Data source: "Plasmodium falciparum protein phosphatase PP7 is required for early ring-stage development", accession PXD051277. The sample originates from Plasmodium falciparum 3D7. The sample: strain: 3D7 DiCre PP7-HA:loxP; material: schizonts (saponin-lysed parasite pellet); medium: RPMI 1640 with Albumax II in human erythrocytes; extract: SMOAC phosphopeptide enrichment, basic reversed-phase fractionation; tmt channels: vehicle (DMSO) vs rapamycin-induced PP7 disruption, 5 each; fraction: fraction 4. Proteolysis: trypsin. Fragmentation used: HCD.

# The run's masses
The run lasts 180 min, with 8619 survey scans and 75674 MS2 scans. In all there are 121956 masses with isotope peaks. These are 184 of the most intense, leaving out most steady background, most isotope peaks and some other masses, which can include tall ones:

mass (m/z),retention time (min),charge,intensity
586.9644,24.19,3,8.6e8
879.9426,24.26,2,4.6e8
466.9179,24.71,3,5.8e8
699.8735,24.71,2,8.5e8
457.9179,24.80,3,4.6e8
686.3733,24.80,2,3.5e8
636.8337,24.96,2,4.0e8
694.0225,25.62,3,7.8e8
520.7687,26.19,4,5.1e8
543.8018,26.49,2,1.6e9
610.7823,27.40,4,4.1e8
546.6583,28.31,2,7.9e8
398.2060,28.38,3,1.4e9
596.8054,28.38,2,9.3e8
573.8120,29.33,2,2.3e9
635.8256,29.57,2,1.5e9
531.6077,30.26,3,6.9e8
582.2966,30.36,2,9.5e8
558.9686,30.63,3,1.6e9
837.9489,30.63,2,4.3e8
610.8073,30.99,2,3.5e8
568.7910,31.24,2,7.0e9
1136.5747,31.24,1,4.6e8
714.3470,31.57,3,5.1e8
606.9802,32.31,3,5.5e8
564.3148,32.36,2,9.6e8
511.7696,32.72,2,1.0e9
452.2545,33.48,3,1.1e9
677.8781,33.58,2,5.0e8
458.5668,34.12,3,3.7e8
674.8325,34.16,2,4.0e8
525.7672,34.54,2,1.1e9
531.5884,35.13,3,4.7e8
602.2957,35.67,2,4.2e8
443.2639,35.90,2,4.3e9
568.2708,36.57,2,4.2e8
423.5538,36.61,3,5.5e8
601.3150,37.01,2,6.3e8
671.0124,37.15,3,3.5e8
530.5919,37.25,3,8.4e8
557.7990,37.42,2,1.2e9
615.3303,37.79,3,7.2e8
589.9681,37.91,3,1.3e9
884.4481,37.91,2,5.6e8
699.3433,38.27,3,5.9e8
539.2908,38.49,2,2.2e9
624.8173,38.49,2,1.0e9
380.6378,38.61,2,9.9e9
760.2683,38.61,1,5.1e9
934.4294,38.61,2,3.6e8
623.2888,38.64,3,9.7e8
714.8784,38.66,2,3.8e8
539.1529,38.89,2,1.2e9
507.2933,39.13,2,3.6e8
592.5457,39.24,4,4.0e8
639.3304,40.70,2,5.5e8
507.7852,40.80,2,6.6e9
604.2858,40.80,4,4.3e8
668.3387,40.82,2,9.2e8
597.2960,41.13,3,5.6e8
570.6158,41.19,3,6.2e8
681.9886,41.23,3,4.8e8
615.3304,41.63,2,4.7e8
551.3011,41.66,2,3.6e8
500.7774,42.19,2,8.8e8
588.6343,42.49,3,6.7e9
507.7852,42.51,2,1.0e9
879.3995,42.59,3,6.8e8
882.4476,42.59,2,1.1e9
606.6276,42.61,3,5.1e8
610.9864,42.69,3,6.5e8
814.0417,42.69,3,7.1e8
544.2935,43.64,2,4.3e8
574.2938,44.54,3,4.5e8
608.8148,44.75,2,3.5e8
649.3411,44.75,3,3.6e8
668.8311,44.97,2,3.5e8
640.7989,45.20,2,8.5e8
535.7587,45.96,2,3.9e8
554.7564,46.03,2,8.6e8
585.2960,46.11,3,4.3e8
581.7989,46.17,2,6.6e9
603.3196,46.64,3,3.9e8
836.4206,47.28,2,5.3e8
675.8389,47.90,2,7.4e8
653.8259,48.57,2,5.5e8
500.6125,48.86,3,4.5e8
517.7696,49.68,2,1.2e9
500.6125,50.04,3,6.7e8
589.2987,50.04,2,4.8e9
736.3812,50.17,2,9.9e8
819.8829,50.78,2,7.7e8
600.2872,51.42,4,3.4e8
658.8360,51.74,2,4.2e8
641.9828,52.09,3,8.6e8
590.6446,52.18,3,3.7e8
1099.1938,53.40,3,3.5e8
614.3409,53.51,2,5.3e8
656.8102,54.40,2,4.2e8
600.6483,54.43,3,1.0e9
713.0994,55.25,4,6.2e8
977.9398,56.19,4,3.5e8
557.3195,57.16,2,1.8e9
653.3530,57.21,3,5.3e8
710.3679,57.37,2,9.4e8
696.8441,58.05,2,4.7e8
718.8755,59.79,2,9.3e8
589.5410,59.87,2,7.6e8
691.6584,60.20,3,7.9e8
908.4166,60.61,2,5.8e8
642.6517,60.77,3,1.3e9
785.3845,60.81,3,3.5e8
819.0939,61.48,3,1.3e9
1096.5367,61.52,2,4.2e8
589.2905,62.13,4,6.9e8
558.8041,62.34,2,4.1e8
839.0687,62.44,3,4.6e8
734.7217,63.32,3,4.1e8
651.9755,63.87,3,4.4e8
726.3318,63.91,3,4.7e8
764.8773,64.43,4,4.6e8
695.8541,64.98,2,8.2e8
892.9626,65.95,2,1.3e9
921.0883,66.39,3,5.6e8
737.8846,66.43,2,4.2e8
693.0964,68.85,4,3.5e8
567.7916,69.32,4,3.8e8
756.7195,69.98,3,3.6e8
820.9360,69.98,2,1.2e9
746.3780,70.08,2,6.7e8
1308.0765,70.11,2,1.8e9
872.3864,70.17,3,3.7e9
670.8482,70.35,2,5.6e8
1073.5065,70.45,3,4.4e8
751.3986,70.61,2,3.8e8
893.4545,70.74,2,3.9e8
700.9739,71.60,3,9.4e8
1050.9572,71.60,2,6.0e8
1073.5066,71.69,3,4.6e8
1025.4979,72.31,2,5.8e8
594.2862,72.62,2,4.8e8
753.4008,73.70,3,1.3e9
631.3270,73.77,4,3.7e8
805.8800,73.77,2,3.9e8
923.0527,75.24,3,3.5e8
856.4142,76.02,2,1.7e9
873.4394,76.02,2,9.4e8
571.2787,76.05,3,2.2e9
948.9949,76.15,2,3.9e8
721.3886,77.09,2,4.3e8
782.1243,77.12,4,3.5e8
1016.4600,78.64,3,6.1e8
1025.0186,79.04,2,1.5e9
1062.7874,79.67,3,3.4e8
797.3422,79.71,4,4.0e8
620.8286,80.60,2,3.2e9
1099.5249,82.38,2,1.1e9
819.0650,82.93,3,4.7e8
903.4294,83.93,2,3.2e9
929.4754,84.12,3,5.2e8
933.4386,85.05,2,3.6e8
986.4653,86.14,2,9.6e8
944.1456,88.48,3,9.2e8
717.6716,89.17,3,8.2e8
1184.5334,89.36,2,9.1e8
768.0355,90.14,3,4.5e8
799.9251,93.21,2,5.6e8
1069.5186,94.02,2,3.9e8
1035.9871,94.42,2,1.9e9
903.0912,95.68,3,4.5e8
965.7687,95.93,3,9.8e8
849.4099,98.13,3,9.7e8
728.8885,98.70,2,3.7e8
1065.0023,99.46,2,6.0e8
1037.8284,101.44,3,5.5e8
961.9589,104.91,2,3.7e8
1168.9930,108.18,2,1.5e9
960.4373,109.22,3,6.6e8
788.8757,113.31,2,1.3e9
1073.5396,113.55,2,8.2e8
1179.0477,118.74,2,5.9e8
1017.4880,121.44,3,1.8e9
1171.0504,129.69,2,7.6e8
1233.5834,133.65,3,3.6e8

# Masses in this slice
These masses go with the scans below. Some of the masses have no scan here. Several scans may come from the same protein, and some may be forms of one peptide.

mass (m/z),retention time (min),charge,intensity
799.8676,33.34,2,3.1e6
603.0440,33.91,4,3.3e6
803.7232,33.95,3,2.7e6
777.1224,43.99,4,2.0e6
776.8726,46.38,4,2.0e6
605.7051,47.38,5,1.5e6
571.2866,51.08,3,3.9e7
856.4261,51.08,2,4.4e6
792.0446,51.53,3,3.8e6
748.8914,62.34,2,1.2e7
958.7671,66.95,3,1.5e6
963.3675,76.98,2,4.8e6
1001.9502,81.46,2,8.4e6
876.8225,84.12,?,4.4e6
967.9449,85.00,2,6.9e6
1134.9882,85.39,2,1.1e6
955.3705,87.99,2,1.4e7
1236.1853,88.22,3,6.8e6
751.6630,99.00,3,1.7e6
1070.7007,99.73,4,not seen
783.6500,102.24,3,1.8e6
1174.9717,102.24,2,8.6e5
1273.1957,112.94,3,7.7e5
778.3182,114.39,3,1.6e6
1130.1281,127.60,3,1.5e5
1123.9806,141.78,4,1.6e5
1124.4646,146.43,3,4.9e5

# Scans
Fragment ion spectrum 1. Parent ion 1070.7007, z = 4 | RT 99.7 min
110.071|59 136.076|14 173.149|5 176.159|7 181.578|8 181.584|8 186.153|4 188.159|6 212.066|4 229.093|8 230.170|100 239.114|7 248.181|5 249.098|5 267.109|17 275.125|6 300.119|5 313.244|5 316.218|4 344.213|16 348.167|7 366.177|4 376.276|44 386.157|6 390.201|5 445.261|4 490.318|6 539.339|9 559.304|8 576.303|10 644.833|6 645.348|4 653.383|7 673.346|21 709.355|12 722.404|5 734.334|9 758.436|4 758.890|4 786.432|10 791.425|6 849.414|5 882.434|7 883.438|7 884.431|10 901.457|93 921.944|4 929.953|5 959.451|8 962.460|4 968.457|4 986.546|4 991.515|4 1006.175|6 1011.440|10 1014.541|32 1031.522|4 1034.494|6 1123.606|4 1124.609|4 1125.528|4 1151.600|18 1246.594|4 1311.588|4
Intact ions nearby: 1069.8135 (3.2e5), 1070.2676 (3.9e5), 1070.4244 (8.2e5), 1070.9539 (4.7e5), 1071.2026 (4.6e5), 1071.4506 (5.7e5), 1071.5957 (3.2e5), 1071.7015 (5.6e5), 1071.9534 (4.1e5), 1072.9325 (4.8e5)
What each peak is:
376.276: y1 +K[+229.1629]
539.339: y2 +Y
653.383: y3 +N
344.213: b1 +[+229.1629]-N
445.261: b2 +T
559.304: b3 +N
673.346: b4 +N
786.432: b5 +I
901.457: b6 +D
1014.541: b7 +I
1151.600: b8 +H
576.303: b8^2
644.833: b9^2 +H
709.355: b10^2 +E
758.890: b11^2 +V
929.953: b14^2 +NNN
1011.440: b23^3
722.404: y4-H3PO4
882.434: y5-H3PO4
884.431: b6-NH3
316.218: a1
645.348: a4
758.436: a5
986.546: a7
1123.606: a8
229.093: int. NN
239.114: int. HE-CO
249.098: int. HE-H2O
267.109: int. HE
275.125: int. HH
366.177: int. DIH
110.071: immonium H
136.076: immonium Y
230.170: intact tag
883.438: y5-H3PO4 iso1
1124.609: a8 iso1
Peptide call: [+229.1629]-NTNNIDIHHEVNNNLPS[+79.9663]DIMRS[+79.9663]NS[+79.9663]TC[+57.0215]S[+79.9663]NYK[+229.1629]
Confidence: speculative
Could also be: [+229.1629]-NTNNIDIHHEVNNNLPS[+79.9663]DIMRSNS[+79.9663]T[+79.9663]C[+57.0215]S[+79.9663]NYK[+229.1629] (speculative); [+229.1629]-NTNNIDIHHEVNNNLPS[+79.9663]DIMRS[+79.9663]NST[+79.9663]C[+57.0215]S[+79.9663]NYK[+229.1629] (speculative); [+229.1629]-NTNNIDIHHEVNNNLPSDIMRS[+79.9663]NS[+79.9663]T[+79.9663]C[+57.0215]S[+79.9663]NYK[+229.1629] (speculative)
Positional isomers that this scan does not fully resolve.
Source protein: Chorein N-terminal domain-containing protein (PF3D7_0522400, C0H4F8)

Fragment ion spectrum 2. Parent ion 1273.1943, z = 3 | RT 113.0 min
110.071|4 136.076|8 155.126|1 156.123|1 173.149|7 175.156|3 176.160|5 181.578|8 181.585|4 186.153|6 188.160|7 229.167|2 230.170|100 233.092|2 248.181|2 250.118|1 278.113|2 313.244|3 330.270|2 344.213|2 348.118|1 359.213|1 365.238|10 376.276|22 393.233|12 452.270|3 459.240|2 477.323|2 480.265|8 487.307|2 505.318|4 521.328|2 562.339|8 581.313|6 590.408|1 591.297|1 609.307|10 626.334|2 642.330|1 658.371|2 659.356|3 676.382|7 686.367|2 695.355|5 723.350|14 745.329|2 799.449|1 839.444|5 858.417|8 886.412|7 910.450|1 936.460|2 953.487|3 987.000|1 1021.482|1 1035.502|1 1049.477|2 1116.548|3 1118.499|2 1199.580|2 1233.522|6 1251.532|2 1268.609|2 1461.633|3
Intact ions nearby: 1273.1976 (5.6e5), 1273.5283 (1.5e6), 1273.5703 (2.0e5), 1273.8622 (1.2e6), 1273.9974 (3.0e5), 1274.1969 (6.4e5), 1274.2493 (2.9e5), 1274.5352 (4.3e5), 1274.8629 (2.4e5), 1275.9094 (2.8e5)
What each peak is:
376.276: y1 +K[+229.1629]
505.318: y2 +E
562.339: y3 +G
676.382: y4 +N
839.444: y5 +Y
953.487: y6 +N
1116.548: y7 +Y
393.233: b1 +[+229.1629]-Y
480.265: b2 +S
609.307: b3 +E
723.350: b4 +N
886.412: b5 +Y
1049.477: b6 +Y
487.307: y2-H2O
658.371: y4-H2O
659.356: y4-NH3
936.460: y6-NH3
1199.580: y8-H3PO4
591.297: b3-H2O
1118.499: b7-H3PO4
1233.522: b8-H3PO4
1461.633: b10-H3PO4
365.238: a1
452.270: a2
581.313: a3
695.355: a4
858.417: a5
1021.482: a6
250.118: int. NY-CO
278.113: int. NY
521.328: int. K[+229.1629]Y
136.076: immonium Y
230.170: intact tag
Peptide call: [+229.1629]-YSENYYS[+79.9663]DIDK[+229.1629]YS[+79.9663]NC[+57.0215]T[+79.9663]YNYNGEK[+229.1629]
Confidence: tentative
Could also be: [+229.1629]-YSENYYS[+79.9663]DIDK[+229.1629]Y[+79.9663]SNC[+57.0215]T[+79.9663]YNYNGEK[+229.1629] (speculative); [+229.1629]-YSENYYSDIDK[+229.1629]Y[+79.9663]S[+79.9663]NC[+57.0215]T[+79.9663]YNYNGEK[+229.1629] (speculative); [+229.1629]-YSENYYS[+79.9663]DIDK[+229.1629]Y[+79.9663]S[+79.9663]NC[+57.0215]TYNYNGEK[+229.1629] (speculative)
Positional isomers that this scan does not fully resolve.
Source protein: Chorein N-terminal domain-containing protein (PF3D7_0522400, C0H4F8)

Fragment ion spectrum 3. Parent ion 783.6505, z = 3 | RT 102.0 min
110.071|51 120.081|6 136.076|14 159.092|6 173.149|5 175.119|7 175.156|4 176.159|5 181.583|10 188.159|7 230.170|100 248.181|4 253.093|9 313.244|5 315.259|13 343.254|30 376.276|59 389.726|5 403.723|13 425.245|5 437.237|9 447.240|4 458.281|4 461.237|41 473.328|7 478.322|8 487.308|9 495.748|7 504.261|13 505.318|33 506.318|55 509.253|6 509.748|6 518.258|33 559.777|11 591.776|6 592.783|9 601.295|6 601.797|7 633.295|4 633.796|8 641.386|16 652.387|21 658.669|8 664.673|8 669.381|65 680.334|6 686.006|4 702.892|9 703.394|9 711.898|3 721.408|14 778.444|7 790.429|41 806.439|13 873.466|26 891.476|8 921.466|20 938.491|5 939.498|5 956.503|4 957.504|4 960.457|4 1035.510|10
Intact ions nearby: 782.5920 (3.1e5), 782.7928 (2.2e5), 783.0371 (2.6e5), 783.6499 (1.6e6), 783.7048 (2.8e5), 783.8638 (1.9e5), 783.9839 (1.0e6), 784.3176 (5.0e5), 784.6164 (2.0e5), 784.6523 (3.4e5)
What each peak is:
376.276: y1 +K[+229.1629]
505.318: y2 +E
652.387: y3 +F
343.254: b1 +[+229.1629]-L
506.318: b2 +Y
669.381: b3 +Y
806.439: b4 +H
403.723: b4^2
921.466: b5 +D
461.237: b5^2
1035.510: b6 +N
518.258: b6^2
591.776: b7^2 +M[+15.9949]
487.308: y2-H2O
721.408: y4-H3PO4
509.253: b6-H2O^2
509.748: b6-NH3^2
633.295: b8-H3PO4^2
315.259: a1
478.322: a2
641.386: a3
778.444: a4
253.093: int. HD
110.071: immonium H
120.081: immonium F
136.076: immonium Y
230.170: intact tag
Peptide call: [+229.1629]-LYYHDNM[+15.9949]T[+79.9663]S[+79.9663]S[+79.9663]FEK[+229.1629]
Confidence: firm
Source protein: Chorein N-terminal domain-containing protein (PF3D7_0522400, C0H4F8)

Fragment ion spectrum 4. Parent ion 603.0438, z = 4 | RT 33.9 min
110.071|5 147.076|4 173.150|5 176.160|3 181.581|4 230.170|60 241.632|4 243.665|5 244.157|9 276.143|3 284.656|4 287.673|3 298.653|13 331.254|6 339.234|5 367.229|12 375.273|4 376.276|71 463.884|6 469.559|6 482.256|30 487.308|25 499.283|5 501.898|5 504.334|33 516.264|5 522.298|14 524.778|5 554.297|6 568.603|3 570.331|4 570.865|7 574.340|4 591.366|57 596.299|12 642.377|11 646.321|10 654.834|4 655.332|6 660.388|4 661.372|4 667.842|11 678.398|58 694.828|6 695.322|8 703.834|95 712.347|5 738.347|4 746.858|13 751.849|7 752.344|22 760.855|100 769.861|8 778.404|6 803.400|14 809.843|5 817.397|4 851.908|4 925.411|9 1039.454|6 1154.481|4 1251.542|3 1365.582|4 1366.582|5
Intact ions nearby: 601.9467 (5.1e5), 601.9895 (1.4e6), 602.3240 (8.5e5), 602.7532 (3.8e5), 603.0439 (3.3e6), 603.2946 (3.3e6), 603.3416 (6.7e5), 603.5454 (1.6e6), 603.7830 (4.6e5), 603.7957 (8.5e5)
What each peak is:
376.276: y1 +K[+229.1629]
504.334: y2 +Q
591.366: y3 +S
678.398: y4 +S
367.229: b1 +[+229.1629]-H
482.256: b2 +D
241.632: b2^2
596.299: b3 +N
298.653: b3^2
809.843: b11^2
487.308: y2-NH3
244.157: y2-NH3^2
574.340: y3-NH3
287.673: y3-NH3^2
660.388: y4-H2O
661.372: y4-NH3
778.404: b5-H3PO4
524.778: b7-H3PO4^2
646.321: b9-H3PO4^2
703.834: b10-H3PO4^2
760.855: b11-H3PO4^2
817.397: b12-H3PO4^2
339.234: a1
110.071: immonium H
230.170: intact tag
Peptide call: [+229.1629]-HDNLS[+79.9663]NRENDNISSQK[+229.1629]
Confidence: firm
Source protein: Chorein N-terminal domain-containing protein (PF3D7_0522400, C0H4F8)

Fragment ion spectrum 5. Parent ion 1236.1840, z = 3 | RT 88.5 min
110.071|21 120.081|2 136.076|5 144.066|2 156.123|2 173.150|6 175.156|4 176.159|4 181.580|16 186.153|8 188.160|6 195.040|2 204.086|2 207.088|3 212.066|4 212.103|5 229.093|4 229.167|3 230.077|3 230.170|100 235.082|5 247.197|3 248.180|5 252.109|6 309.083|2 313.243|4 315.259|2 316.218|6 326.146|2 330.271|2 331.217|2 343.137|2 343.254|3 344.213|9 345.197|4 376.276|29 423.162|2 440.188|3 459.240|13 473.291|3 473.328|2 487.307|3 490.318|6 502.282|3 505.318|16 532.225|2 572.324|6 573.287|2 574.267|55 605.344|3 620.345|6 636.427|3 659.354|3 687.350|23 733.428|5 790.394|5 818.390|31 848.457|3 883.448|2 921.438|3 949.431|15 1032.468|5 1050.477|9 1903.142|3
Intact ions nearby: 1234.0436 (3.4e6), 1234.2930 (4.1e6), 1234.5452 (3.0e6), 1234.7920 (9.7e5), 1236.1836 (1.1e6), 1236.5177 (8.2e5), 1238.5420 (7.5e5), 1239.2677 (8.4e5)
What each peak is:
376.276: y1 +K[+229.1629]
505.318: y2 +E
620.345: y3 +D
733.428: y4 +L
848.457: y5 +D
344.213: b1 +[+229.1629]-N
459.240: b2 +D
574.267: b3 +D
687.350: b4 +I
818.390: b5 +M
949.431: b6 +M
487.307: y2-H2O
1032.468: b7-H3PO4
316.218: a1
659.354: a4
790.394: a5
921.438: a6
212.103: int. PN
229.093: int. NN
252.109: int. NH
326.146: int. PNN
343.137: int. NNN
440.188: int. PNNN
110.071: immonium H
120.081: immonium F
230.170: intact tag
Peptide call: [+229.1629]-NDDIMMT[+79.9663]PNNNHNNNTEDFSDDDLDEK[+229.1629] isolated at M+1
Confidence: good
Source protein: Transportin (PF3D7_0627700, C6KTB3)

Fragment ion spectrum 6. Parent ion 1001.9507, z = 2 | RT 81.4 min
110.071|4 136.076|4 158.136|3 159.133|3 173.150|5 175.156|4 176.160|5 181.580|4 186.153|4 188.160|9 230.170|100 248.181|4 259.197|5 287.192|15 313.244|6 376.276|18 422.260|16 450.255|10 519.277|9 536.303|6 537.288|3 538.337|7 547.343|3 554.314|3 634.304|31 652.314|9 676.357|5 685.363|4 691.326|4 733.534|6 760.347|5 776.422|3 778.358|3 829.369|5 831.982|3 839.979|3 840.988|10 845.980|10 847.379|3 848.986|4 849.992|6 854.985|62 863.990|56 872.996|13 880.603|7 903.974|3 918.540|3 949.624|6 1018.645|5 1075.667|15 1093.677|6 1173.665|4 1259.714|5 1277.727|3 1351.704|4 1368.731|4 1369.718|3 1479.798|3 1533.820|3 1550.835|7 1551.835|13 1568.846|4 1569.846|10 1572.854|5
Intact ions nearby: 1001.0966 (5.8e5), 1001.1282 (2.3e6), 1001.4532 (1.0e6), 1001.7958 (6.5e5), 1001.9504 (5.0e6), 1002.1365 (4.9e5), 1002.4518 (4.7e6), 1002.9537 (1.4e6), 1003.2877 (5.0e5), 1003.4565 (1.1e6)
What each peak is:
376.276: y1 +K[+229.1629]
733.534: y2 +K[+229.1629]
880.603: y3 +F
287.192: b1 +[+229.1629]-G
450.255: b2 +Y
949.624: y4-H3PO4
519.277: b3-H3PO4
634.304: b4-H3PO4
691.326: b5-H3PO4
259.197: a1
422.260: a2
136.076: immonium Y
230.170: intact tag
Peptide call: [+229.1629]-GYS[+79.9663]DGS[+79.9663]S[+79.9663]FK[+229.1629]K[+229.1629]
Confidence: tentative
Source protein: Chorein N-terminal domain-containing protein (PF3D7_0522400, C0H4F8), if the peptide is right

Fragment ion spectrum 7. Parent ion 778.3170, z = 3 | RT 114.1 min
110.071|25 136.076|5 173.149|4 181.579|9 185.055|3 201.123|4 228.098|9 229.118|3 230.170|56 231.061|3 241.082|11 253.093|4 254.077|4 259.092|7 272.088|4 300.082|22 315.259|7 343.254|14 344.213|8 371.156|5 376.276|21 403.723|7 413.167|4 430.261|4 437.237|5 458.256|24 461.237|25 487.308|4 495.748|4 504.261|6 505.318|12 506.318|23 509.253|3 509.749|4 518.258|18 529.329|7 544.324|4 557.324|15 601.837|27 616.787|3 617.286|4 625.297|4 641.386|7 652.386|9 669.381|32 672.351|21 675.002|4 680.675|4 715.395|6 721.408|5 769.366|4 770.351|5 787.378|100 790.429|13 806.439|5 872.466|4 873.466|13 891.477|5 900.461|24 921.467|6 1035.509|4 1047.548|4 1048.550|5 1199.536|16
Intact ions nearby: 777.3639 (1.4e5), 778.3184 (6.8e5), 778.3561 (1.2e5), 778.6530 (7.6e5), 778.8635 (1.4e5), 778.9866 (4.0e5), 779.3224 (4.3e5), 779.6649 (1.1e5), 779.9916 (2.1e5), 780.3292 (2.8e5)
Relative to scan 3, this peptide measures about 16.00 Da lighter. Shared peaks include scan 3's b4^2, b5, b5^2, b6, b6^2, y1, y2 and y3.
What each peak is:
376.276: y1 +K[+229.1629]
505.318: y2 +E
652.386: y3 +F
343.254: b1 +[+229.1629]-L
506.318: b2 +Y
669.381: b3 +Y
806.439: b4 +H
403.723: b4^2
921.467: b5 +D
461.237: b5^2
1035.509: b6 +N
518.258: b6^2
487.308: y2-H2O
721.408: y4-H3PO4
509.253: b6-H2O^2
509.749: b6-NH3^2
625.297: b8-H3PO4^2
315.259: a1
641.386: a3
110.071: immonium H
136.076: immonium Y
230.170: intact tag
Peptide call: [+229.1629]-LYYHDNMT[+79.9663]S[+79.9663]S[+79.9663]FEK[+229.1629]
Confidence: firm
Source protein: Chorein N-terminal domain-containing protein (PF3D7_0522400, C0H4F8)

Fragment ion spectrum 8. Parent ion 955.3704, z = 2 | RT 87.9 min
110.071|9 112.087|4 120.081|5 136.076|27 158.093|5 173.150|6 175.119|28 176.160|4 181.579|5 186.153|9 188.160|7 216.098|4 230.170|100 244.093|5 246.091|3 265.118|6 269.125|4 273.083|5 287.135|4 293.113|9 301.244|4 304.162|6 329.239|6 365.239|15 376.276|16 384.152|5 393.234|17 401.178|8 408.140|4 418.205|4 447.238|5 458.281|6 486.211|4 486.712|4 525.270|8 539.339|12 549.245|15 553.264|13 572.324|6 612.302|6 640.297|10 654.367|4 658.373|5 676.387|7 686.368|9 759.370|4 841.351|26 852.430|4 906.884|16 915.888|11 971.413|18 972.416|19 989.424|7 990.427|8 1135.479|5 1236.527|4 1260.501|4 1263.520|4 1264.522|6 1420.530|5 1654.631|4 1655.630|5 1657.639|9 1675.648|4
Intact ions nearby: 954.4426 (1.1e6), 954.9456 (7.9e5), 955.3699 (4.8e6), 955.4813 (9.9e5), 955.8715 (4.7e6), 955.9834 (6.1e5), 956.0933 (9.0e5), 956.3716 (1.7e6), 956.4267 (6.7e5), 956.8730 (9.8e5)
What each peak is:
175.119: y1 +R
304.162: y2 +E
418.205: y3 +N
549.245: y4 +M
841.351: y6 +YE
393.234: b1 +[+229.1629]-Y
553.264: b2 +C[+57.0215]
640.297: b3 +S
158.093: y1-NH3
287.135: y2-NH3
401.178: y3-NH3
971.413: b6-H3PO4
1263.520: b8-H3PO4
365.239: a1
525.270: a2
612.302: a3
408.140: int. DYE
112.087: immonium R-NH3
120.081: immonium F
136.076: immonium Y
230.170: intact tag
972.416: b6-H3PO4 iso1
Peptide call: [+229.1629]-YC[+57.0215]SFS[+79.9663]DYEMNER
Confidence: firm
Source protein: Chorein N-terminal domain-containing protein (PF3D7_0522400, C0H4F8)

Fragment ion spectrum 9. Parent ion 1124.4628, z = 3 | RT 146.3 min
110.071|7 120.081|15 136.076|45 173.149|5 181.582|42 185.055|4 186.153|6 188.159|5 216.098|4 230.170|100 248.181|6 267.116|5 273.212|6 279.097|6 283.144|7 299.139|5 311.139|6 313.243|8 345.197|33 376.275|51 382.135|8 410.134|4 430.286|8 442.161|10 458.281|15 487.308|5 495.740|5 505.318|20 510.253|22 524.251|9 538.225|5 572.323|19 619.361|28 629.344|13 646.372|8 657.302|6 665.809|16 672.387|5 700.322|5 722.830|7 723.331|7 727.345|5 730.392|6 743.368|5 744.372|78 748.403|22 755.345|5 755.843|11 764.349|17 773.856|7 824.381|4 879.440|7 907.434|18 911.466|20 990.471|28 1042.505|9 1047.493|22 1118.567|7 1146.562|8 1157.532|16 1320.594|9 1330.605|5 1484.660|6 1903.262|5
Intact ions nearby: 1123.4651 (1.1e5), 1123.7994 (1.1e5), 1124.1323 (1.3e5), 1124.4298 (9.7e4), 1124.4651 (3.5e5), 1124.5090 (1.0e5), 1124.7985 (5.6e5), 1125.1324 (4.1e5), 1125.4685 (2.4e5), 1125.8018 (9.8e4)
What each peak is:
376.275: y1 +K[+229.1629]
505.318: y2 +E
619.361: y3 +N
748.403: y4 +E
911.466: y5 +Y
1042.505: y6 +M
1157.532: y7 +D
1320.594: y8 +Y
345.197: b1 +[+229.1629]-D
458.281: b2 +I
572.323: b3 +N
629.344: b4 +G
744.372: b5 +D
907.434: b6 +Y
487.308: y2-H2O
730.392: y4-H2O
727.345: b5-NH3
990.471: b7-H3PO4
1047.493: b8-H3PO4
1146.562: b9-H3PO4
430.286: a2
879.440: a6
216.098: int. NT
279.097: int. DY
283.144: int. FY-CO
311.139: int. FY
410.134: int. YDM
442.161: int. YYD
120.081: immonium F
136.076: immonium Y
230.170: intact tag
Peptide call: [+229.1629]-DINGDYT[+79.9663]GVS[+79.9663]DNTFYYDMYENEK[+229.1629]
Confidence: tentative
Could also be: [+229.1629]-DINGDYT[+79.9663]GVSDNT[+79.9663]FYYDMYENEK[+229.1629] (speculative); [+229.1629]-DINGDYT[+79.9663]GVSDNTFY[+79.9663]YDMYENEK[+229.1629] (speculative)
Positional isomers that this scan does not fully resolve.
Source protein: Chorein N-terminal domain-containing protein (PF3D7_0522400, C0H4F8)

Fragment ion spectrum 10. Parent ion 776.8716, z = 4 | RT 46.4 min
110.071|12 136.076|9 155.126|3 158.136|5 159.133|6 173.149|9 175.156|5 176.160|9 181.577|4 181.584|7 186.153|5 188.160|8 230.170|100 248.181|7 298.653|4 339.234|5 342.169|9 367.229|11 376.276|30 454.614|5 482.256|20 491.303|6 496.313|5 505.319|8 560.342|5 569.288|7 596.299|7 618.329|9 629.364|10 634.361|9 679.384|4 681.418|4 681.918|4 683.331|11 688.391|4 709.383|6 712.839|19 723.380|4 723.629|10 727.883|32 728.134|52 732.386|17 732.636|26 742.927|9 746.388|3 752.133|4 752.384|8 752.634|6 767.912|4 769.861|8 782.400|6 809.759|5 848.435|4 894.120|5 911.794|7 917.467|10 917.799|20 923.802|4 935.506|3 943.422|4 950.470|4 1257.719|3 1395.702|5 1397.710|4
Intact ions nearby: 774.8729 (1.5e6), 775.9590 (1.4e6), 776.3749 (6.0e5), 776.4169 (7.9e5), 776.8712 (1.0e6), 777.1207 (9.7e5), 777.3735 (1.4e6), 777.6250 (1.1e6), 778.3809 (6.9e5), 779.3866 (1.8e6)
Relative to scan 4, this peptide measures about 695.31 Da heavier. Recurring here: that scan's b1, b2, b3, b3^2 and y1.
What each peak is:
376.276: y1 +K[+229.1629]
505.319: y2 +E
634.361: y3 +E
496.313: y4^2 +K[+229.1629]
560.342: y5^2 +Q
367.229: b1 +[+229.1629]-H
482.256: b2 +D
596.299: b3 +N
298.653: b3^2
709.383: b4 +L
712.839: b10^2
769.861: b11^2 +N
339.234: a1
752.384: precursor-H3PO4^4
110.071: immonium H
230.170: intact tag
752.634: precursor-H3PO4^4 iso1
Peptide call: [+229.1629]-HDNLSNRENDNIS[+79.9663]S[+79.9663]QK[+229.1629]EEK[+229.1629]
Confidence: firm
Source protein: Chorein N-terminal domain-containing protein (PF3D7_0522400, C0H4F8)

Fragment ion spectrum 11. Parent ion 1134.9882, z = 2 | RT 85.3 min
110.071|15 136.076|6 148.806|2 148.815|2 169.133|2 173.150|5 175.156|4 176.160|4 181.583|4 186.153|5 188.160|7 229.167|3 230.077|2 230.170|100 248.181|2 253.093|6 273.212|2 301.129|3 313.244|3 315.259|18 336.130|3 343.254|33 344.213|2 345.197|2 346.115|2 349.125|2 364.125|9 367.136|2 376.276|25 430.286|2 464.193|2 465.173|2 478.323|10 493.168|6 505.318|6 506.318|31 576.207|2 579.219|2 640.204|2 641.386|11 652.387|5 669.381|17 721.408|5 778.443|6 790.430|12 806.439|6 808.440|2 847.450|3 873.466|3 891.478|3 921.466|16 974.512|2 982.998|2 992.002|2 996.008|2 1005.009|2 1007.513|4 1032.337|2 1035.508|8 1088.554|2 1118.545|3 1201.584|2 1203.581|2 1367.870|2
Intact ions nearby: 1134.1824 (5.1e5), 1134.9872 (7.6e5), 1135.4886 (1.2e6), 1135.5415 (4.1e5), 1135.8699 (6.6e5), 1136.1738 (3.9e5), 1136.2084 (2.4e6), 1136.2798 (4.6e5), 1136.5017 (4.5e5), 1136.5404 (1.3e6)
Relative to scan 3, this peptide measures about 79.97 Da lighter. The peaks in common include that scan's b2, b3, b4, b5, b6, y1, y2 and y3.
What each peak is:
376.276: y1 +K[+229.1629]
505.318: y2 +E
652.387: y3 +F
343.254: b1 +[+229.1629]-L
506.318: b2 +Y
669.381: b3 +Y
806.439: b4 +H
921.466: b5 +D
1035.508: b6 +N
721.408: y4-H3PO4
808.440: y5-H3PO4
1118.545: b7-CH4SO
315.259: a1
478.323: a2
641.386: a3
778.443: a4
1007.513: a6
230.077: int. DN
253.093: int. HD
301.129: int. YH
367.136: int. HDN
464.193: int. YYH
579.219: int. YYHD
110.071: immonium H
136.076: immonium Y
230.170: intact tag
Peptide call: [+229.1629]-LYYHDNM[+15.9949]T[+79.9663]SS[+79.9663]FEK[+229.1629]
Confidence: fair
Could also be: [+229.1629]-LYYHDNM[+15.9949]T[+79.9663]S[+79.9663]SFEK[+229.1629] (speculative); [+229.1629]-LYYHDNM[+15.9949]TS[+79.9663]S[+79.9663]FEK[+229.1629] (speculative)
Positional isomers that this scan does not fully resolve.
Source protein: Chorein N-terminal domain-containing protein (PF3D7_0522400, C0H4F8)

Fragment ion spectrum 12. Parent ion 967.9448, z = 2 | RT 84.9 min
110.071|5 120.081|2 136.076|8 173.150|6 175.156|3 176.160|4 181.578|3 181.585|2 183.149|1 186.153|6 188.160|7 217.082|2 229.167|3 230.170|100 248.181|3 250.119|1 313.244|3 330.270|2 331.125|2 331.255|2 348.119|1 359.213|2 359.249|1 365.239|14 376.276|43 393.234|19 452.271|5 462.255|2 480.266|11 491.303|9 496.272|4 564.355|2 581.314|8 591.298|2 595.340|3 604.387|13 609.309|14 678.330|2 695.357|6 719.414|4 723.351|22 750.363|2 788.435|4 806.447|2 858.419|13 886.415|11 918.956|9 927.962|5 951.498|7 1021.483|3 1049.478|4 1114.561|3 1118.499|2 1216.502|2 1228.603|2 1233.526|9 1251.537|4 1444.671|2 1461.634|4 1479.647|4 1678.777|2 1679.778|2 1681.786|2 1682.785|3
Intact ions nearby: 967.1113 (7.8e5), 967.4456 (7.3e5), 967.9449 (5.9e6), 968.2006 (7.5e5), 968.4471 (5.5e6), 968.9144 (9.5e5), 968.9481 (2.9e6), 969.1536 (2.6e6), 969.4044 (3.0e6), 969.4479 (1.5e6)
What each peak is:
376.276: y1 +K[+229.1629]
491.303: y2 +D
604.387: y3 +I
719.414: y4 +D
393.234: b1 +[+229.1629]-Y
480.266: b2 +S
609.309: b3 +E
723.351: b4 +N
886.415: b5 +Y
1049.478: b6 +Y
359.249: y1-NH3
788.435: y5-H3PO4
951.498: y6-H3PO4
1114.561: y7-H3PO4
1228.603: y8-H3PO4
1444.671: y10-H3PO4
462.255: b2-H2O
591.298: b3-H2O
1118.499: b7-H3PO4
1233.526: b8-H3PO4
1461.634: b10-H3PO4
365.239: a1
452.271: a2
581.314: a3
695.357: a4
858.419: a5
1021.483: a6
918.956: precursor-H3PO4^2
217.082: int. SE
331.125: int. SEN
136.076: immonium Y
230.170: intact tag
Peptide call: [+229.1629]-YSENYYS[+79.9663]DIDK[+229.1629]
Confidence: firm
Source protein: Chorein N-terminal domain-containing protein (PF3D7_0522400, C0H4F8)

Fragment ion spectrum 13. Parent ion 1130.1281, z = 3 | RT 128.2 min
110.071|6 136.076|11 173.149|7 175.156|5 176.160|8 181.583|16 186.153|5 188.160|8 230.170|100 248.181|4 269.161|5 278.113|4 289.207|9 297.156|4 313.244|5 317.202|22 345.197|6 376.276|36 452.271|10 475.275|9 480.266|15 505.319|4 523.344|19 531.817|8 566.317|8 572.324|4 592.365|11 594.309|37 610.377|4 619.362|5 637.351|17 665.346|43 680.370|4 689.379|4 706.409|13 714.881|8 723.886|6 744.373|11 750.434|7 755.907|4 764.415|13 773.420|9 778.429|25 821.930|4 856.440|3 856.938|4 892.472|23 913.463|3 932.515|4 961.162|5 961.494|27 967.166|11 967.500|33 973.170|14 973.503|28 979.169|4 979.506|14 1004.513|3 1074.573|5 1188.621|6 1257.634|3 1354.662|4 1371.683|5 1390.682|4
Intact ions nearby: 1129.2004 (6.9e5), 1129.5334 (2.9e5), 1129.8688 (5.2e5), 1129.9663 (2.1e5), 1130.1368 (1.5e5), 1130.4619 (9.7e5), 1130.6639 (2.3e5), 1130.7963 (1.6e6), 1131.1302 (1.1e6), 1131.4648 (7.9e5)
What each peak is:
376.276: y1 +K[+229.1629]
505.319: y2 +E
619.362: y3 +N
345.197: b1 +[+229.1629]-D
572.324: b3 +IN
744.373: b5 +GD
317.202: a1
136.076: immonium Y
230.170: intact tag
Peptide call: [+229.1629]-DINGDY[+79.9663]TGVSDNTFYYDM[+15.9949]Y[+79.9663]ENEK[+229.1629] isolated at M+1
Confidence: speculative
Could also be: [+229.1629]-DINGDY[+79.9663]TGVSDNTFYY[+79.9663]DM[+15.9949]YENEK[+229.1629] isolated at M+1 (speculative); [+229.1629]-DINGDYT[+79.9663]GVSDNTFYYDM[+15.9949]Y[+79.9663]ENEK[+229.1629] isolated at M+1 (speculative)
Positional isomers that this scan does not fully resolve.
Source protein: Chorein N-terminal domain-containing protein (PF3D7_0522400, C0H4F8), if the peptide is right

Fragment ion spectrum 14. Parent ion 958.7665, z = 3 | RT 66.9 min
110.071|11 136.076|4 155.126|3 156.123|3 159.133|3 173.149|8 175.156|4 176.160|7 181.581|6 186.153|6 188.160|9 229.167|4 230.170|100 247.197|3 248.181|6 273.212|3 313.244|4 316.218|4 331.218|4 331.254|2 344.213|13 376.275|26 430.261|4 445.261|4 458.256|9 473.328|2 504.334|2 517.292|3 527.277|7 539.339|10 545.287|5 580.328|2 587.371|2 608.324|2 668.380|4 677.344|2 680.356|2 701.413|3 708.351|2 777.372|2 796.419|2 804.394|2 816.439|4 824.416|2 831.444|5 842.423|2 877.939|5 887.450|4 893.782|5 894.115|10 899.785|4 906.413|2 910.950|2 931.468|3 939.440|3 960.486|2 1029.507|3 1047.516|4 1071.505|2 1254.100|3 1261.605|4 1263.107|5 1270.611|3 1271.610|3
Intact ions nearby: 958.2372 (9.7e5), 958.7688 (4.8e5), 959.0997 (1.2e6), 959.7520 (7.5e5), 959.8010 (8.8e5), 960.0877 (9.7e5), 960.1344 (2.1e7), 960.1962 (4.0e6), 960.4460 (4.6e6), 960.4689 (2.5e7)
What each peak is:
376.275: y1 +K[+229.1629]
539.339: y2 +Y
668.380: y3 +E
831.444: y4 +Y
960.486: y5 +E
1047.516: y6 +S
344.213: b1 +[+229.1629]-N
458.256: b2 +N
545.287: b3 +S
708.351: b4 +Y
1029.507: y6-H2O
527.277: b3-H2O
777.372: b5-H3PO4
906.413: b6-H3PO4
316.218: a1
430.261: a2
517.292: a3
680.356: a4
136.076: immonium Y
230.170: intact tag
Peptide call: [+229.1629]-NNSYS[+79.9663]EGNT[+79.9663]NK[+229.1629]SEYEYK[+229.1629]
Confidence: fair
Could also be: [+229.1629]-NNSYS[+79.9663]EGNTNK[+229.1629]S[+79.9663]EYEYK[+229.1629] (speculative)
Positional isomers that this scan does not fully resolve.
Source protein: Chorein N-terminal domain-containing protein (PF3D7_0522400, C0H4F8)

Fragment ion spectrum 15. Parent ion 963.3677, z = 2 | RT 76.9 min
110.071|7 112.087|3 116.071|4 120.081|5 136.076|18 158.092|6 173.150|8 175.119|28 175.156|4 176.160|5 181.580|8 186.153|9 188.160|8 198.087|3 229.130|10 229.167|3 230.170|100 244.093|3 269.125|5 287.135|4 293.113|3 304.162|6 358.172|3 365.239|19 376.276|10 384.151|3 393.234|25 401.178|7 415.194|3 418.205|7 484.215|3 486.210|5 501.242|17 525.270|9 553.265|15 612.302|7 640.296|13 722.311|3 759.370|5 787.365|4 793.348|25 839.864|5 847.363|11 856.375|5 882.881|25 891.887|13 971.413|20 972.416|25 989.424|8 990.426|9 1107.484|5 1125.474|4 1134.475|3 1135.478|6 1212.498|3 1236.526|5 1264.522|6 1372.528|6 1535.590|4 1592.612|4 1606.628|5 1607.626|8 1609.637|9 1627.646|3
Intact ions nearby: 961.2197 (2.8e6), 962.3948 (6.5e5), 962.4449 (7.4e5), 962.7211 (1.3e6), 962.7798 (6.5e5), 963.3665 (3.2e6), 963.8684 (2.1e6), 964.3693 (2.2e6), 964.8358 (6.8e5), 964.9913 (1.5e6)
Compared with scan 8, the neutral mass is about 15.99 Da heavier. Recurring here: that scan's b1, b2, b3, y1, y2 and y3.
What each peak is:
175.119: y1 +R
304.162: y2 +E
418.205: y3 +N
393.234: b1 +[+229.1629]-Y
553.265: b2 +C[+57.0215]
640.296: b3 +S
787.365: b4 +F
158.092: y1-NH3
287.135: y2-NH3
401.178: y3-NH3
501.242: y4-CH4SO
793.348: y6-CH4SO
971.413: b6-H3PO4
1134.475: b7-H3PO4
365.239: a1
525.270: a2
612.302: a3
759.370: a4
112.087: immonium R-NH3
120.081: immonium F
136.076: immonium Y
230.170: intact tag
Peptide call: [+229.1629]-YC[+57.0215]SFS[+79.9663]DYEM[+15.9949]NER
Confidence: good
Could also be: [+229.1629]-YC[+57.0215]SFSDY[+79.9663]EM[+15.9949]NER (speculative)
Positional isomers that this scan does not fully resolve.
Source protein: Chorein N-terminal domain-containing protein (PF3D7_0522400, C0H4F8)

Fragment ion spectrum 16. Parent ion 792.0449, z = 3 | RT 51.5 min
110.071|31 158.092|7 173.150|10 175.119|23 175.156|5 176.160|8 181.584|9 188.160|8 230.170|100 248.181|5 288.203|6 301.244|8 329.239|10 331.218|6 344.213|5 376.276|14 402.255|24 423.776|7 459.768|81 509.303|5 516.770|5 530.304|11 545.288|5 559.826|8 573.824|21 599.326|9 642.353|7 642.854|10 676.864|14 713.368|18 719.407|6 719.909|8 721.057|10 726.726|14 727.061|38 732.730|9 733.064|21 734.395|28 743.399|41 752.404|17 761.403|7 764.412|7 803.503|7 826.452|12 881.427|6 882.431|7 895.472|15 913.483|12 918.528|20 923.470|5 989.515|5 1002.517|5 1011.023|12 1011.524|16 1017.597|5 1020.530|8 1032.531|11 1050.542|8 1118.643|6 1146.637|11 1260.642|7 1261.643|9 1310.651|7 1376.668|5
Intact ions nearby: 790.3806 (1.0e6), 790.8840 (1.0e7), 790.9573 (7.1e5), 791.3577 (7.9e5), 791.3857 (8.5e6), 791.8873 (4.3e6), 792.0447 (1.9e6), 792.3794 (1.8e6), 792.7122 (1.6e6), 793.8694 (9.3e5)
What each peak is:
175.119: y1 +R
288.203: y2 +I
530.304: y4 +NQ
331.218: b1 +[+229.1629]-T
803.503: b3 +K[+229.1629]D
402.255: b3^2
918.528: b4 +D
459.768: b4^2
1017.597: b5 +V
509.303: b5^2
1146.637: b6 +E
573.824: b6^2
642.353: b7^2 +H
158.092: y1-NH3
599.326: y5-H3PO4
713.368: y6-H3PO4
826.452: y7-H3PO4
676.864: b8-H3PO4^2
1118.643: a6
110.071: immonium H
230.170: intact tag
642.854: b7^2 iso1
Peptide call: [+229.1629]-TK[+229.1629]DDVEHS[+79.9663]INS[+79.9663]NQIR
Confidence: firm
Source protein: Chorein N-terminal domain-containing protein (PF3D7_0522400, C0H4F8)

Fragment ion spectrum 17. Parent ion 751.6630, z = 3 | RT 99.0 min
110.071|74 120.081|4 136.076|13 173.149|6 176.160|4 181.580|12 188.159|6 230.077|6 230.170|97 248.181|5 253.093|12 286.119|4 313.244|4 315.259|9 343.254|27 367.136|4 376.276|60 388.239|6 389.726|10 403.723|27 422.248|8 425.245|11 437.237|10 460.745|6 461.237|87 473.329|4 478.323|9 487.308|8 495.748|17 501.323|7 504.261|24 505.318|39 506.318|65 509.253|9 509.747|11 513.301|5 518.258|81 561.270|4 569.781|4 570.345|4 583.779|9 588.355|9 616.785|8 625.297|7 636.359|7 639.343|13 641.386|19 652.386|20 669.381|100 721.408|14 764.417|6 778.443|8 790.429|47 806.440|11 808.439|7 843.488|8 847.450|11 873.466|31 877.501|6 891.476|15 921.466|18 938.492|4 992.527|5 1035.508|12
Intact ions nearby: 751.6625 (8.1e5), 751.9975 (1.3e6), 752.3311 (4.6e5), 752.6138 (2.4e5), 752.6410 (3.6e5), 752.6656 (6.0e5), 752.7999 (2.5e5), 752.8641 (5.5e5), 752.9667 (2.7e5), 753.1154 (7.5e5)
Against scan 7, this peptide measures about 79.96 Da lighter. The peaks in common include scan 7's b4^2, b5, b5^2, b6, b6^2, y1, y2 and y3.
What each peak is:
376.276: y1 +K[+229.1629]
505.318: y2 +E
652.386: y3 +F
343.254: b1 +[+229.1629]-L
506.318: b2 +Y
669.381: b3 +Y
806.440: b4 +H
403.723: b4^2
921.466: b5 +D
461.237: b5^2
1035.508: b6 +N
518.258: b6^2
583.779: b7^2 +M
487.308: y2-H2O
721.408: y4-H3PO4
808.439: y5-H3PO4
509.253: b6-H2O^2
509.747: b6-NH3^2
625.297: b8-H3PO4^2
315.259: a1
478.323: a2
641.386: a3
778.443: a4
230.077: int. DN
253.093: int. HD
367.136: int. HDN
110.071: immonium H
120.081: immonium F
136.076: immonium Y
230.170: intact tag
Peptide call: [+229.1629]-LYYHDNMT[+79.9663]SS[+79.9663]FEK[+229.1629]
Confidence: good
Could also be: [+229.1629]-LYYHDNMT[+79.9663]S[+79.9663]SFEK[+229.1629] (speculative)
Positional isomers that this scan does not fully resolve.
Source protein: Chorein N-terminal domain-containing protein (PF3D7_0522400, C0H4F8)

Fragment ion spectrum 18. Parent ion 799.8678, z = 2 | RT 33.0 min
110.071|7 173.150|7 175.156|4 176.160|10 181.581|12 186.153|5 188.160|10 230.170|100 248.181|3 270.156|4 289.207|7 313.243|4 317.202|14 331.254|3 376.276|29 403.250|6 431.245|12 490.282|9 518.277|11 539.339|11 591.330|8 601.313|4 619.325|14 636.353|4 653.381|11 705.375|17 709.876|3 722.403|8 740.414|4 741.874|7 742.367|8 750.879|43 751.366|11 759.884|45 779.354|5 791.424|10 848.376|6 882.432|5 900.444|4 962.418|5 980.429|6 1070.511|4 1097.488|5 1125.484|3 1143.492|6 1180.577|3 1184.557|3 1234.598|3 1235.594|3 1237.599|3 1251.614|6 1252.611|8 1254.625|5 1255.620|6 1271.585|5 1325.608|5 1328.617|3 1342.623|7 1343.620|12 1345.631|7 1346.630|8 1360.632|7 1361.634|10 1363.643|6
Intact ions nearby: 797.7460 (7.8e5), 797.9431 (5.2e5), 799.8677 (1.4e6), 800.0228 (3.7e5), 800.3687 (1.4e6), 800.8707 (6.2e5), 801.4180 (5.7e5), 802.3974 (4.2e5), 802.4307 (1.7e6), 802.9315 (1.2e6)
What each peak is:
376.276: y1 +K[+229.1629]
539.339: y2 +Y
653.381: y3 +N
317.202: b1 +[+229.1629]-S
431.245: b2 +N
518.277: b3 +S
619.325: b4 +T
779.354: b5 +C[+57.0215]
636.353: y3-NH3
722.403: y4-H3PO4
882.432: y5-H3PO4
1070.511: y7-H3PO4
1184.557: y8-H3PO4
601.313: b4-H2O
848.376: b6-H3PO4
962.418: b7-H3PO4
1125.484: b8-H3PO4
289.207: a1
403.250: a2
490.282: a3
591.330: a4
751.366: a5
750.879: precursor-H3PO4^2
230.170: intact tag
Peptide call: [+229.1629]-SNSTC[+57.0215]S[+79.9663]NYK[+229.1629]
Confidence: firm
Source protein: Chorein N-terminal domain-containing protein (PF3D7_0522400, C0H4F8)

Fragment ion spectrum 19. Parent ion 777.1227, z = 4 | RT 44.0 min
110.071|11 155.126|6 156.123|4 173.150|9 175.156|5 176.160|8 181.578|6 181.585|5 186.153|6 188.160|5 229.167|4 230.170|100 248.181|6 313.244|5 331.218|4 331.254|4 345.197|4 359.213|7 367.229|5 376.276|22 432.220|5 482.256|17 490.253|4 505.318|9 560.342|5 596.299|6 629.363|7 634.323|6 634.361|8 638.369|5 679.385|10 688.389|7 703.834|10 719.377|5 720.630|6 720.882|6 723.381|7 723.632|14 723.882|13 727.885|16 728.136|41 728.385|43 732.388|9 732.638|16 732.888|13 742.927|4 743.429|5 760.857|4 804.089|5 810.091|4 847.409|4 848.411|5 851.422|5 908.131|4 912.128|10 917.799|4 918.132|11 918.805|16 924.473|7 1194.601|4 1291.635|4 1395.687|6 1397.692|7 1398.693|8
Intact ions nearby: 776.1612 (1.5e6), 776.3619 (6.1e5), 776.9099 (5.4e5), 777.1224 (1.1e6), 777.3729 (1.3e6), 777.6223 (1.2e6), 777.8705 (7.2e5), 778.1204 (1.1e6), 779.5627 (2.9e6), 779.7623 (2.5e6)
What each peak is:
376.276: y1 +K[+229.1629]
505.318: y2 +E
634.361: y3 +E
560.342: y5^2 +QK[+229.1629]
367.229: b1 +[+229.1629]-H
482.256: b2 +D
596.299: b3 +N
638.369: y7-H3PO4^2
1291.635: b9-H3PO4
703.834: b10-H3PO4^2
760.857: b11-H3PO4^2
110.071: immonium H
230.170: intact tag
Peptide call: [+229.1629]-HDNLS[+79.9663]NRENDNISS[+79.9663]QK[+229.1629]EEK[+229.1629] isolated at M+1
Confidence: tentative
Could also be: [+229.1629]-HDNLS[+79.9663]NRENDNIS[+79.9663]SQK[+229.1629]EEK[+229.1629] isolated at M+1 (speculative)
Positional isomers that this scan does not fully resolve.
Source protein: Chorein N-terminal domain-containing protein (PF3D7_0522400, C0H4F8)

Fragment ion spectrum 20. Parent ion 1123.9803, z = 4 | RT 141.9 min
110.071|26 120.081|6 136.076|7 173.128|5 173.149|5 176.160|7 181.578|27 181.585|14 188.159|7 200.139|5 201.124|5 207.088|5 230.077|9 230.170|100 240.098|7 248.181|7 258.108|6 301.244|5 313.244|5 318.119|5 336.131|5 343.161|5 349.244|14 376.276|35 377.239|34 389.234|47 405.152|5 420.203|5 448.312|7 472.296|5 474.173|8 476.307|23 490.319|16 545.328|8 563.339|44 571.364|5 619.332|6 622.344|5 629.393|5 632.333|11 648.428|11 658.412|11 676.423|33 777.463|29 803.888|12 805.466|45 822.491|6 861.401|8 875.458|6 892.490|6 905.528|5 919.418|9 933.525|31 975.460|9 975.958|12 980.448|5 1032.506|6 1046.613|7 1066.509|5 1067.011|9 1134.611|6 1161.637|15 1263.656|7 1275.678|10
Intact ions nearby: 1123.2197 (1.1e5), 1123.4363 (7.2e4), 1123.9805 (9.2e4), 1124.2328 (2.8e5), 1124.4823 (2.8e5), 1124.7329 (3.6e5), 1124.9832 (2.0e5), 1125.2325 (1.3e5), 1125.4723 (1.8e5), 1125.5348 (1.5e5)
What each peak is:
376.276: y1 +K[+229.1629]
490.319: y2 +N
777.463: y4 +MR
389.234: y4^2
892.490: y5 +D
1134.611: y7 +EI
1263.656: y8 +E
632.333: y8^2
803.888: y11^2 +NND
861.401: y12^2 +D
975.460: y14^2 +LD
377.239: b1 +[+229.1629]-F
476.307: b2 +V
563.339: b3 +S
676.423: b4 +I
805.466: b5 +E
933.525: b6 +Q
1046.613: b7 +I
1161.637: b8 +D
1275.678: b9 +N
629.393: y3-NH3
875.458: y5-NH3
1066.509: y16-H3PO4^2
545.328: b3-H2O
658.412: b4-H2O
349.244: a1
448.312: a2
648.428: a4
905.528: a6
173.128: int. SI-CO
201.124: int. SI
230.077: int. DN
240.098: int. EQ-H2O
258.108: int. EQ
343.161: int. IDN
110.071: immonium H
120.081: immonium F
230.170: intact tag
975.958: y14^2 iso1
1067.011: y16-H3PO4^2 iso1
Peptide call: [+229.1629]-FVSIEQIDNIC[+57.0215]DS[+79.9663]S[+79.9663]EHS[+79.9663]ILDDNNDEEIDMRNK[+229.1629]
Confidence: good
Source protein: Chorein N-terminal domain-containing protein (PF3D7_0522400, C0H4F8)

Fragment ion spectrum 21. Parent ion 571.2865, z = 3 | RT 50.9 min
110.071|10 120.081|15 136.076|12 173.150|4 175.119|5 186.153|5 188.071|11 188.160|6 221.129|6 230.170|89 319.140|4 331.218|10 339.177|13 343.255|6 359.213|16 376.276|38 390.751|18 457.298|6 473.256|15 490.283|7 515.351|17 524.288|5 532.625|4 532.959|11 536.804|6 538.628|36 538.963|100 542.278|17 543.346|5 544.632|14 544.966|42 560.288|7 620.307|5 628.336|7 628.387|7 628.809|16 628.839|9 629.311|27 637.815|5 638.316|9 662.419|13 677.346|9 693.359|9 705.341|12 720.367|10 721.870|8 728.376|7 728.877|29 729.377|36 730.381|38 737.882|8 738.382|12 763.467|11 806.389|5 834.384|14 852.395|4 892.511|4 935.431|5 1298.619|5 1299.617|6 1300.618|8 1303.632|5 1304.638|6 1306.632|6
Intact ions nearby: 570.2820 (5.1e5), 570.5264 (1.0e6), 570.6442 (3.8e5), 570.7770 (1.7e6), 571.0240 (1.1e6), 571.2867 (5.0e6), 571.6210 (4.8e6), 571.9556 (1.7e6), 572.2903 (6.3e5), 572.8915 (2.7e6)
What each peak is:
376.276: y1 +K[+229.1629]
390.751: y4^2 +TFR
536.804: y6^2 +YE
620.307: y7^2 +S[+79.9663]
359.213: b1 +[+229.1629]-E
473.256: b2 +N
515.351: y2-NH3
662.419: y3-NH3
763.467: y4-NH3
892.511: y5-NH3
628.336: y8-H3PO4^2
542.278: b3-H3PO4
705.341: b4-H3PO4
834.384: b5-H3PO4
935.431: b6-H3PO4
331.218: a1
538.628: precursor-H3PO4^3
120.081: immonium F
136.076: immonium Y
230.170: intact tag
628.839: y8-H3PO4^2 iso1
Peptide call: [+229.1629]-ENS[+79.9663]YETFRK[+229.1629]
Confidence: firm
Source protein: Chorein N-terminal domain-containing protein (PF3D7_0522400, C0H4F8)

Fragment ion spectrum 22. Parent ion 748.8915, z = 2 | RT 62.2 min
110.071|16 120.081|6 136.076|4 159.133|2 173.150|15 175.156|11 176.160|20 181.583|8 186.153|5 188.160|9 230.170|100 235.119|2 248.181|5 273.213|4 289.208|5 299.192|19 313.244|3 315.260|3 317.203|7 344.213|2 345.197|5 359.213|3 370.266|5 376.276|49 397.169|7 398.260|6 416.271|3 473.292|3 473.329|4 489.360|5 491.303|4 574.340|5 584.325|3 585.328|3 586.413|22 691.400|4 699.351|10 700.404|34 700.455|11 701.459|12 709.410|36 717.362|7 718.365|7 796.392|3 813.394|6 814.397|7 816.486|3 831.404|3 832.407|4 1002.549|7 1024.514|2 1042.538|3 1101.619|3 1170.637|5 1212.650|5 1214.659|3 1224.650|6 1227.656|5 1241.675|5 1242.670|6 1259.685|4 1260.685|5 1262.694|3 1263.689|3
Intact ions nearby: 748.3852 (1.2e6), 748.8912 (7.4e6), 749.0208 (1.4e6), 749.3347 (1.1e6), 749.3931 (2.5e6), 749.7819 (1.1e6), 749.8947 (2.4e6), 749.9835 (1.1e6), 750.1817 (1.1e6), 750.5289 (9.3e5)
What each peak is:
376.276: y1 +K[+229.1629]
489.360: y2 +I
586.413: y3 +P
700.455: y4 +N
397.169: b1 +[+229.1629]-S[+79.9663]
398.260: b2-H3PO4
584.325: b4-H3PO4
699.351: b5-H3PO4
813.394: b6-H3PO4
230.170: intact tag
Peptide call: [+229.1629]-S[+79.9663]VGEDNPIK[+229.1629]
Confidence: firm
Source protein: Chorein N-terminal domain-containing protein (PF3D7_0522400, C0H4F8)

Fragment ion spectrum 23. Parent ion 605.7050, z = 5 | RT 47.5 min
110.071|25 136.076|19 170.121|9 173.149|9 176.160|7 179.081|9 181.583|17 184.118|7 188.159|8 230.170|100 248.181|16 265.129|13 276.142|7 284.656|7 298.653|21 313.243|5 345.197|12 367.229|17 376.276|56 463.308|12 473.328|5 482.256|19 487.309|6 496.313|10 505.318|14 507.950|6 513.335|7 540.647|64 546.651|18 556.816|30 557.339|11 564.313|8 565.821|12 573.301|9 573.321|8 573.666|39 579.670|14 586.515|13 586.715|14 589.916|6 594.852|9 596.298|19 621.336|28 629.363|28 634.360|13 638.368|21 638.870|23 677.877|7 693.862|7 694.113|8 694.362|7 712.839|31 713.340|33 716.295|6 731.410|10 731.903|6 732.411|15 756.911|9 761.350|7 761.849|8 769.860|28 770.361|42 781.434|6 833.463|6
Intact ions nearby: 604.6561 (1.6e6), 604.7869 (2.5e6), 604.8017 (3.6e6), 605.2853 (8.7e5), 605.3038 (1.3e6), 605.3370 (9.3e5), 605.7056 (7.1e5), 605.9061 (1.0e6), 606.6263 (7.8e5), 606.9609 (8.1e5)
Relative to scan 10, the neutral mass is about 79.97 Da lighter. Shared peaks include scan 10's b3, b3^2, b10^2, b11^2, y1, y2, y3 and y4^2.
What each peak is:
376.276: y1 +K[+229.1629]
505.318: y2 +E
634.360: y3 +E
496.313: y4^2 +K[+229.1629]
367.229: b1 +[+229.1629]-H
184.118: b1^2
482.256: b2 +D
596.298: b3 +N
298.653: b3^2
712.839: b10^2
769.860: b11^2 +N
487.309: y2-H2O
594.852: y6-H3PO4^2
638.368: y7-H3PO4^2
761.350: b11-NH3^2
110.071: immonium H
230.170: intact tag
638.870: y7-H3PO4^2 iso1
713.340: b10^2 iso1
761.849: b11-NH3^2 iso1
770.361: b11^2 iso1
Peptide call: [+229.1629]-HDNLSNRENDNISS[+79.9663]QK[+229.1629]EEK[+229.1629]
Confidence: fair
Could also be: [+229.1629]-HDNLSNRENDNIS[+79.9663]SQK[+229.1629]EEK[+229.1629] (speculative)
Positional isomers that this scan does not fully resolve.
Source protein: Chorein N-terminal domain-containing protein (PF3D7_0522400, C0H4F8)

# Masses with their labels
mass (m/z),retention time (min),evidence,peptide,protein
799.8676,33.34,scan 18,[+229.1629]-SNSTC[+57.0215]S[+79.9663]NYK[+229.1629],Chorein N-terminal domain-containing protein (C0H4F8)
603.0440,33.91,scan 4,[+229.1629]-HDNLS[+79.9663]NRENDNISSQK[+229.1629],Chorein N-terminal domain-containing protein (C0H4F8)
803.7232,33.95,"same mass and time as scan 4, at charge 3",[+229.1629]-HDNLS[+79.9663]NRENDNISSQK[+229.1629],Chorein N-terminal domain-containing protein (C0H4F8)
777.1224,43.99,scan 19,[+229.1629]-HDNLS[+79.9663]NRENDNISS[+79.9663]QK[+229.1629]EEK[+229.1629] isolated at M+1 (site uncertain),Chorein N-terminal domain-containing protein (C0H4F8)
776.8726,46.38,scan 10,[+229.1629]-HDNLSNRENDNIS[+79.9663]S[+79.9663]QK[+229.1629]EEK[+229.1629],Chorein N-terminal domain-containing protein (C0H4F8)
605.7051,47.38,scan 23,[+229.1629]-HDNLSNRENDNISS[+79.9663]QK[+229.1629]EEK[+229.1629] (site uncertain),Chorein N-terminal domain-containing protein (C0H4F8)
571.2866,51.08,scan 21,[+229.1629]-ENS[+79.9663]YETFRK[+229.1629],Chorein N-terminal domain-containing protein (C0H4F8)
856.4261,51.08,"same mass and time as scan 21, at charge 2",[+229.1629]-ENS[+79.9663]YETFRK[+229.1629],Chorein N-terminal domain-containing protein (C0H4F8)
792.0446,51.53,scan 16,[+229.1629]-TK[+229.1629]DDVEHS[+79.9663]INS[+79.9663]NQIR,Chorein N-terminal domain-containing protein (C0H4F8)
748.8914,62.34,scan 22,[+229.1629]-S[+79.9663]VGEDNPIK[+229.1629],Chorein N-terminal domain-containing protein (C0H4F8)
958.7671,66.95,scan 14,[+229.1629]-NNSYS[+79.9663]EGNT[+79.9663]NK[+229.1629]SEYEYK[+229.1629] (site uncertain),Chorein N-terminal domain-containing protein (C0H4F8)
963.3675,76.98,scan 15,[+229.1629]-YC[+57.0215]SFS[+79.9663]DYEM[+15.9949]NER (site uncertain),Chorein N-terminal domain-containing protein (C0H4F8)
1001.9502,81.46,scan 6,[+229.1629]-GYS[+79.9663]DGS[+79.9663]S[+79.9663]FK[+229.1629]K[+229.1629] (only a guess),"Chorein N-terminal domain-containing protein (C0H4F8), if the peptide is right"
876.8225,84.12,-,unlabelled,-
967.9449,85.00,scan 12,[+229.1629]-YSENYYS[+79.9663]DIDK[+229.1629],Chorein N-terminal domain-containing protein (C0H4F8)
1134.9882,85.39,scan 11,[+229.1629]-LYYHDNM[+15.9949]T[+79.9663]SS[+79.9663]FEK[+229.1629] (site uncertain),Chorein N-terminal domain-containing protein (C0H4F8)
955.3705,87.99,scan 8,[+229.1629]-YC[+57.0215]SFS[+79.9663]DYEMNER,Chorein N-terminal domain-containing protein (C0H4F8)
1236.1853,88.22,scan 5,[+229.1629]-NDDIMMT[+79.9663]PNNNHNNNTEDFSDDDLDEK[+229.1629] isolated at M+1,Transportin (C6KTB3)
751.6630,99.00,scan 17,[+229.1629]-LYYHDNMT[+79.9663]SS[+79.9663]FEK[+229.1629] (site uncertain),Chorein N-terminal domain-containing protein (C0H4F8)
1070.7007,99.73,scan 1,[+229.1629]-NTNNIDIHHEVNNNLPS[+79.9663]DIMRS[+79.9663]NS[+79.9663]TC[+57.0215]S[+79.9663]NYK[+229.1629] (site uncertain),Chorein N-terminal domain-containing protein (C0H4F8)
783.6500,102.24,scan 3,[+229.1629]-LYYHDNM[+15.9949]T[+79.9663]S[+79.9663]S[+79.9663]FEK[+229.1629],Chorein N-terminal domain-containing protein (C0H4F8)
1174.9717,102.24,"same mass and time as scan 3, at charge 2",[+229.1629]-LYYHDNM[+15.9949]T[+79.9663]S[+79.9663]S[+79.9663]FEK[+229.1629],Chorein N-terminal domain-containing protein (C0H4F8)
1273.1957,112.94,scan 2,[+229.1629]-YSENYYS[+79.9663]DIDK[+229.1629]YS[+79.9663]NC[+57.0215]T[+79.9663]YNYNGEK[+229.1629] (site uncertain),Chorein N-terminal domain-containing protein (C0H4F8)
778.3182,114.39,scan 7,[+229.1629]-LYYHDNMT[+79.9663]S[+79.9663]S[+79.9663]FEK[+229.1629],Chorein N-terminal domain-containing protein (C0H4F8)
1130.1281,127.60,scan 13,[+229.1629]-DINGDY[+79.9663]TGVSDNTFYYDM[+15.9949]Y[+79.9663]ENEK[+229.1629] isolated at M+1 (only a guess),"Chorein N-terminal domain-containing protein (C0H4F8), if the peptide is right"
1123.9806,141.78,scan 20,[+229.1629]-FVSIEQIDNIC[+57.0215]DS[+79.9663]S[+79.9663]EHS[+79.9663]ILDDNNDEEIDMRNK[+229.1629],Chorein N-terminal domain-containing protein (C0H4F8)
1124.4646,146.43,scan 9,[+229.1629]-DINGDYT[+79.9663]GVS[+79.9663]DNTFYYDMYENEK[+229.1629] (site uncertain),Chorein N-terminal domain-containing protein (C0H4F8)

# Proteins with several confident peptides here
- Scans 1, 2, 3, 4, 7, 8, 9, 10, 11, 12, 14, 15, 16, 17, 18, 19, 20, 21, 22 and 23: 14 peptides of Chorein N-terminal domain-containing protein (PF3D7_0522400, C0H4F8). These scans cover residues 302-313, 847-876, 1837-1859, 2263-2294, 2318-2340, 2360-2368, 2388-2400, 2435-2451, 2490-2498, 2513-2531 and 2826-2840 of its 9307 residues. Scans 6 and 13 may belong here too.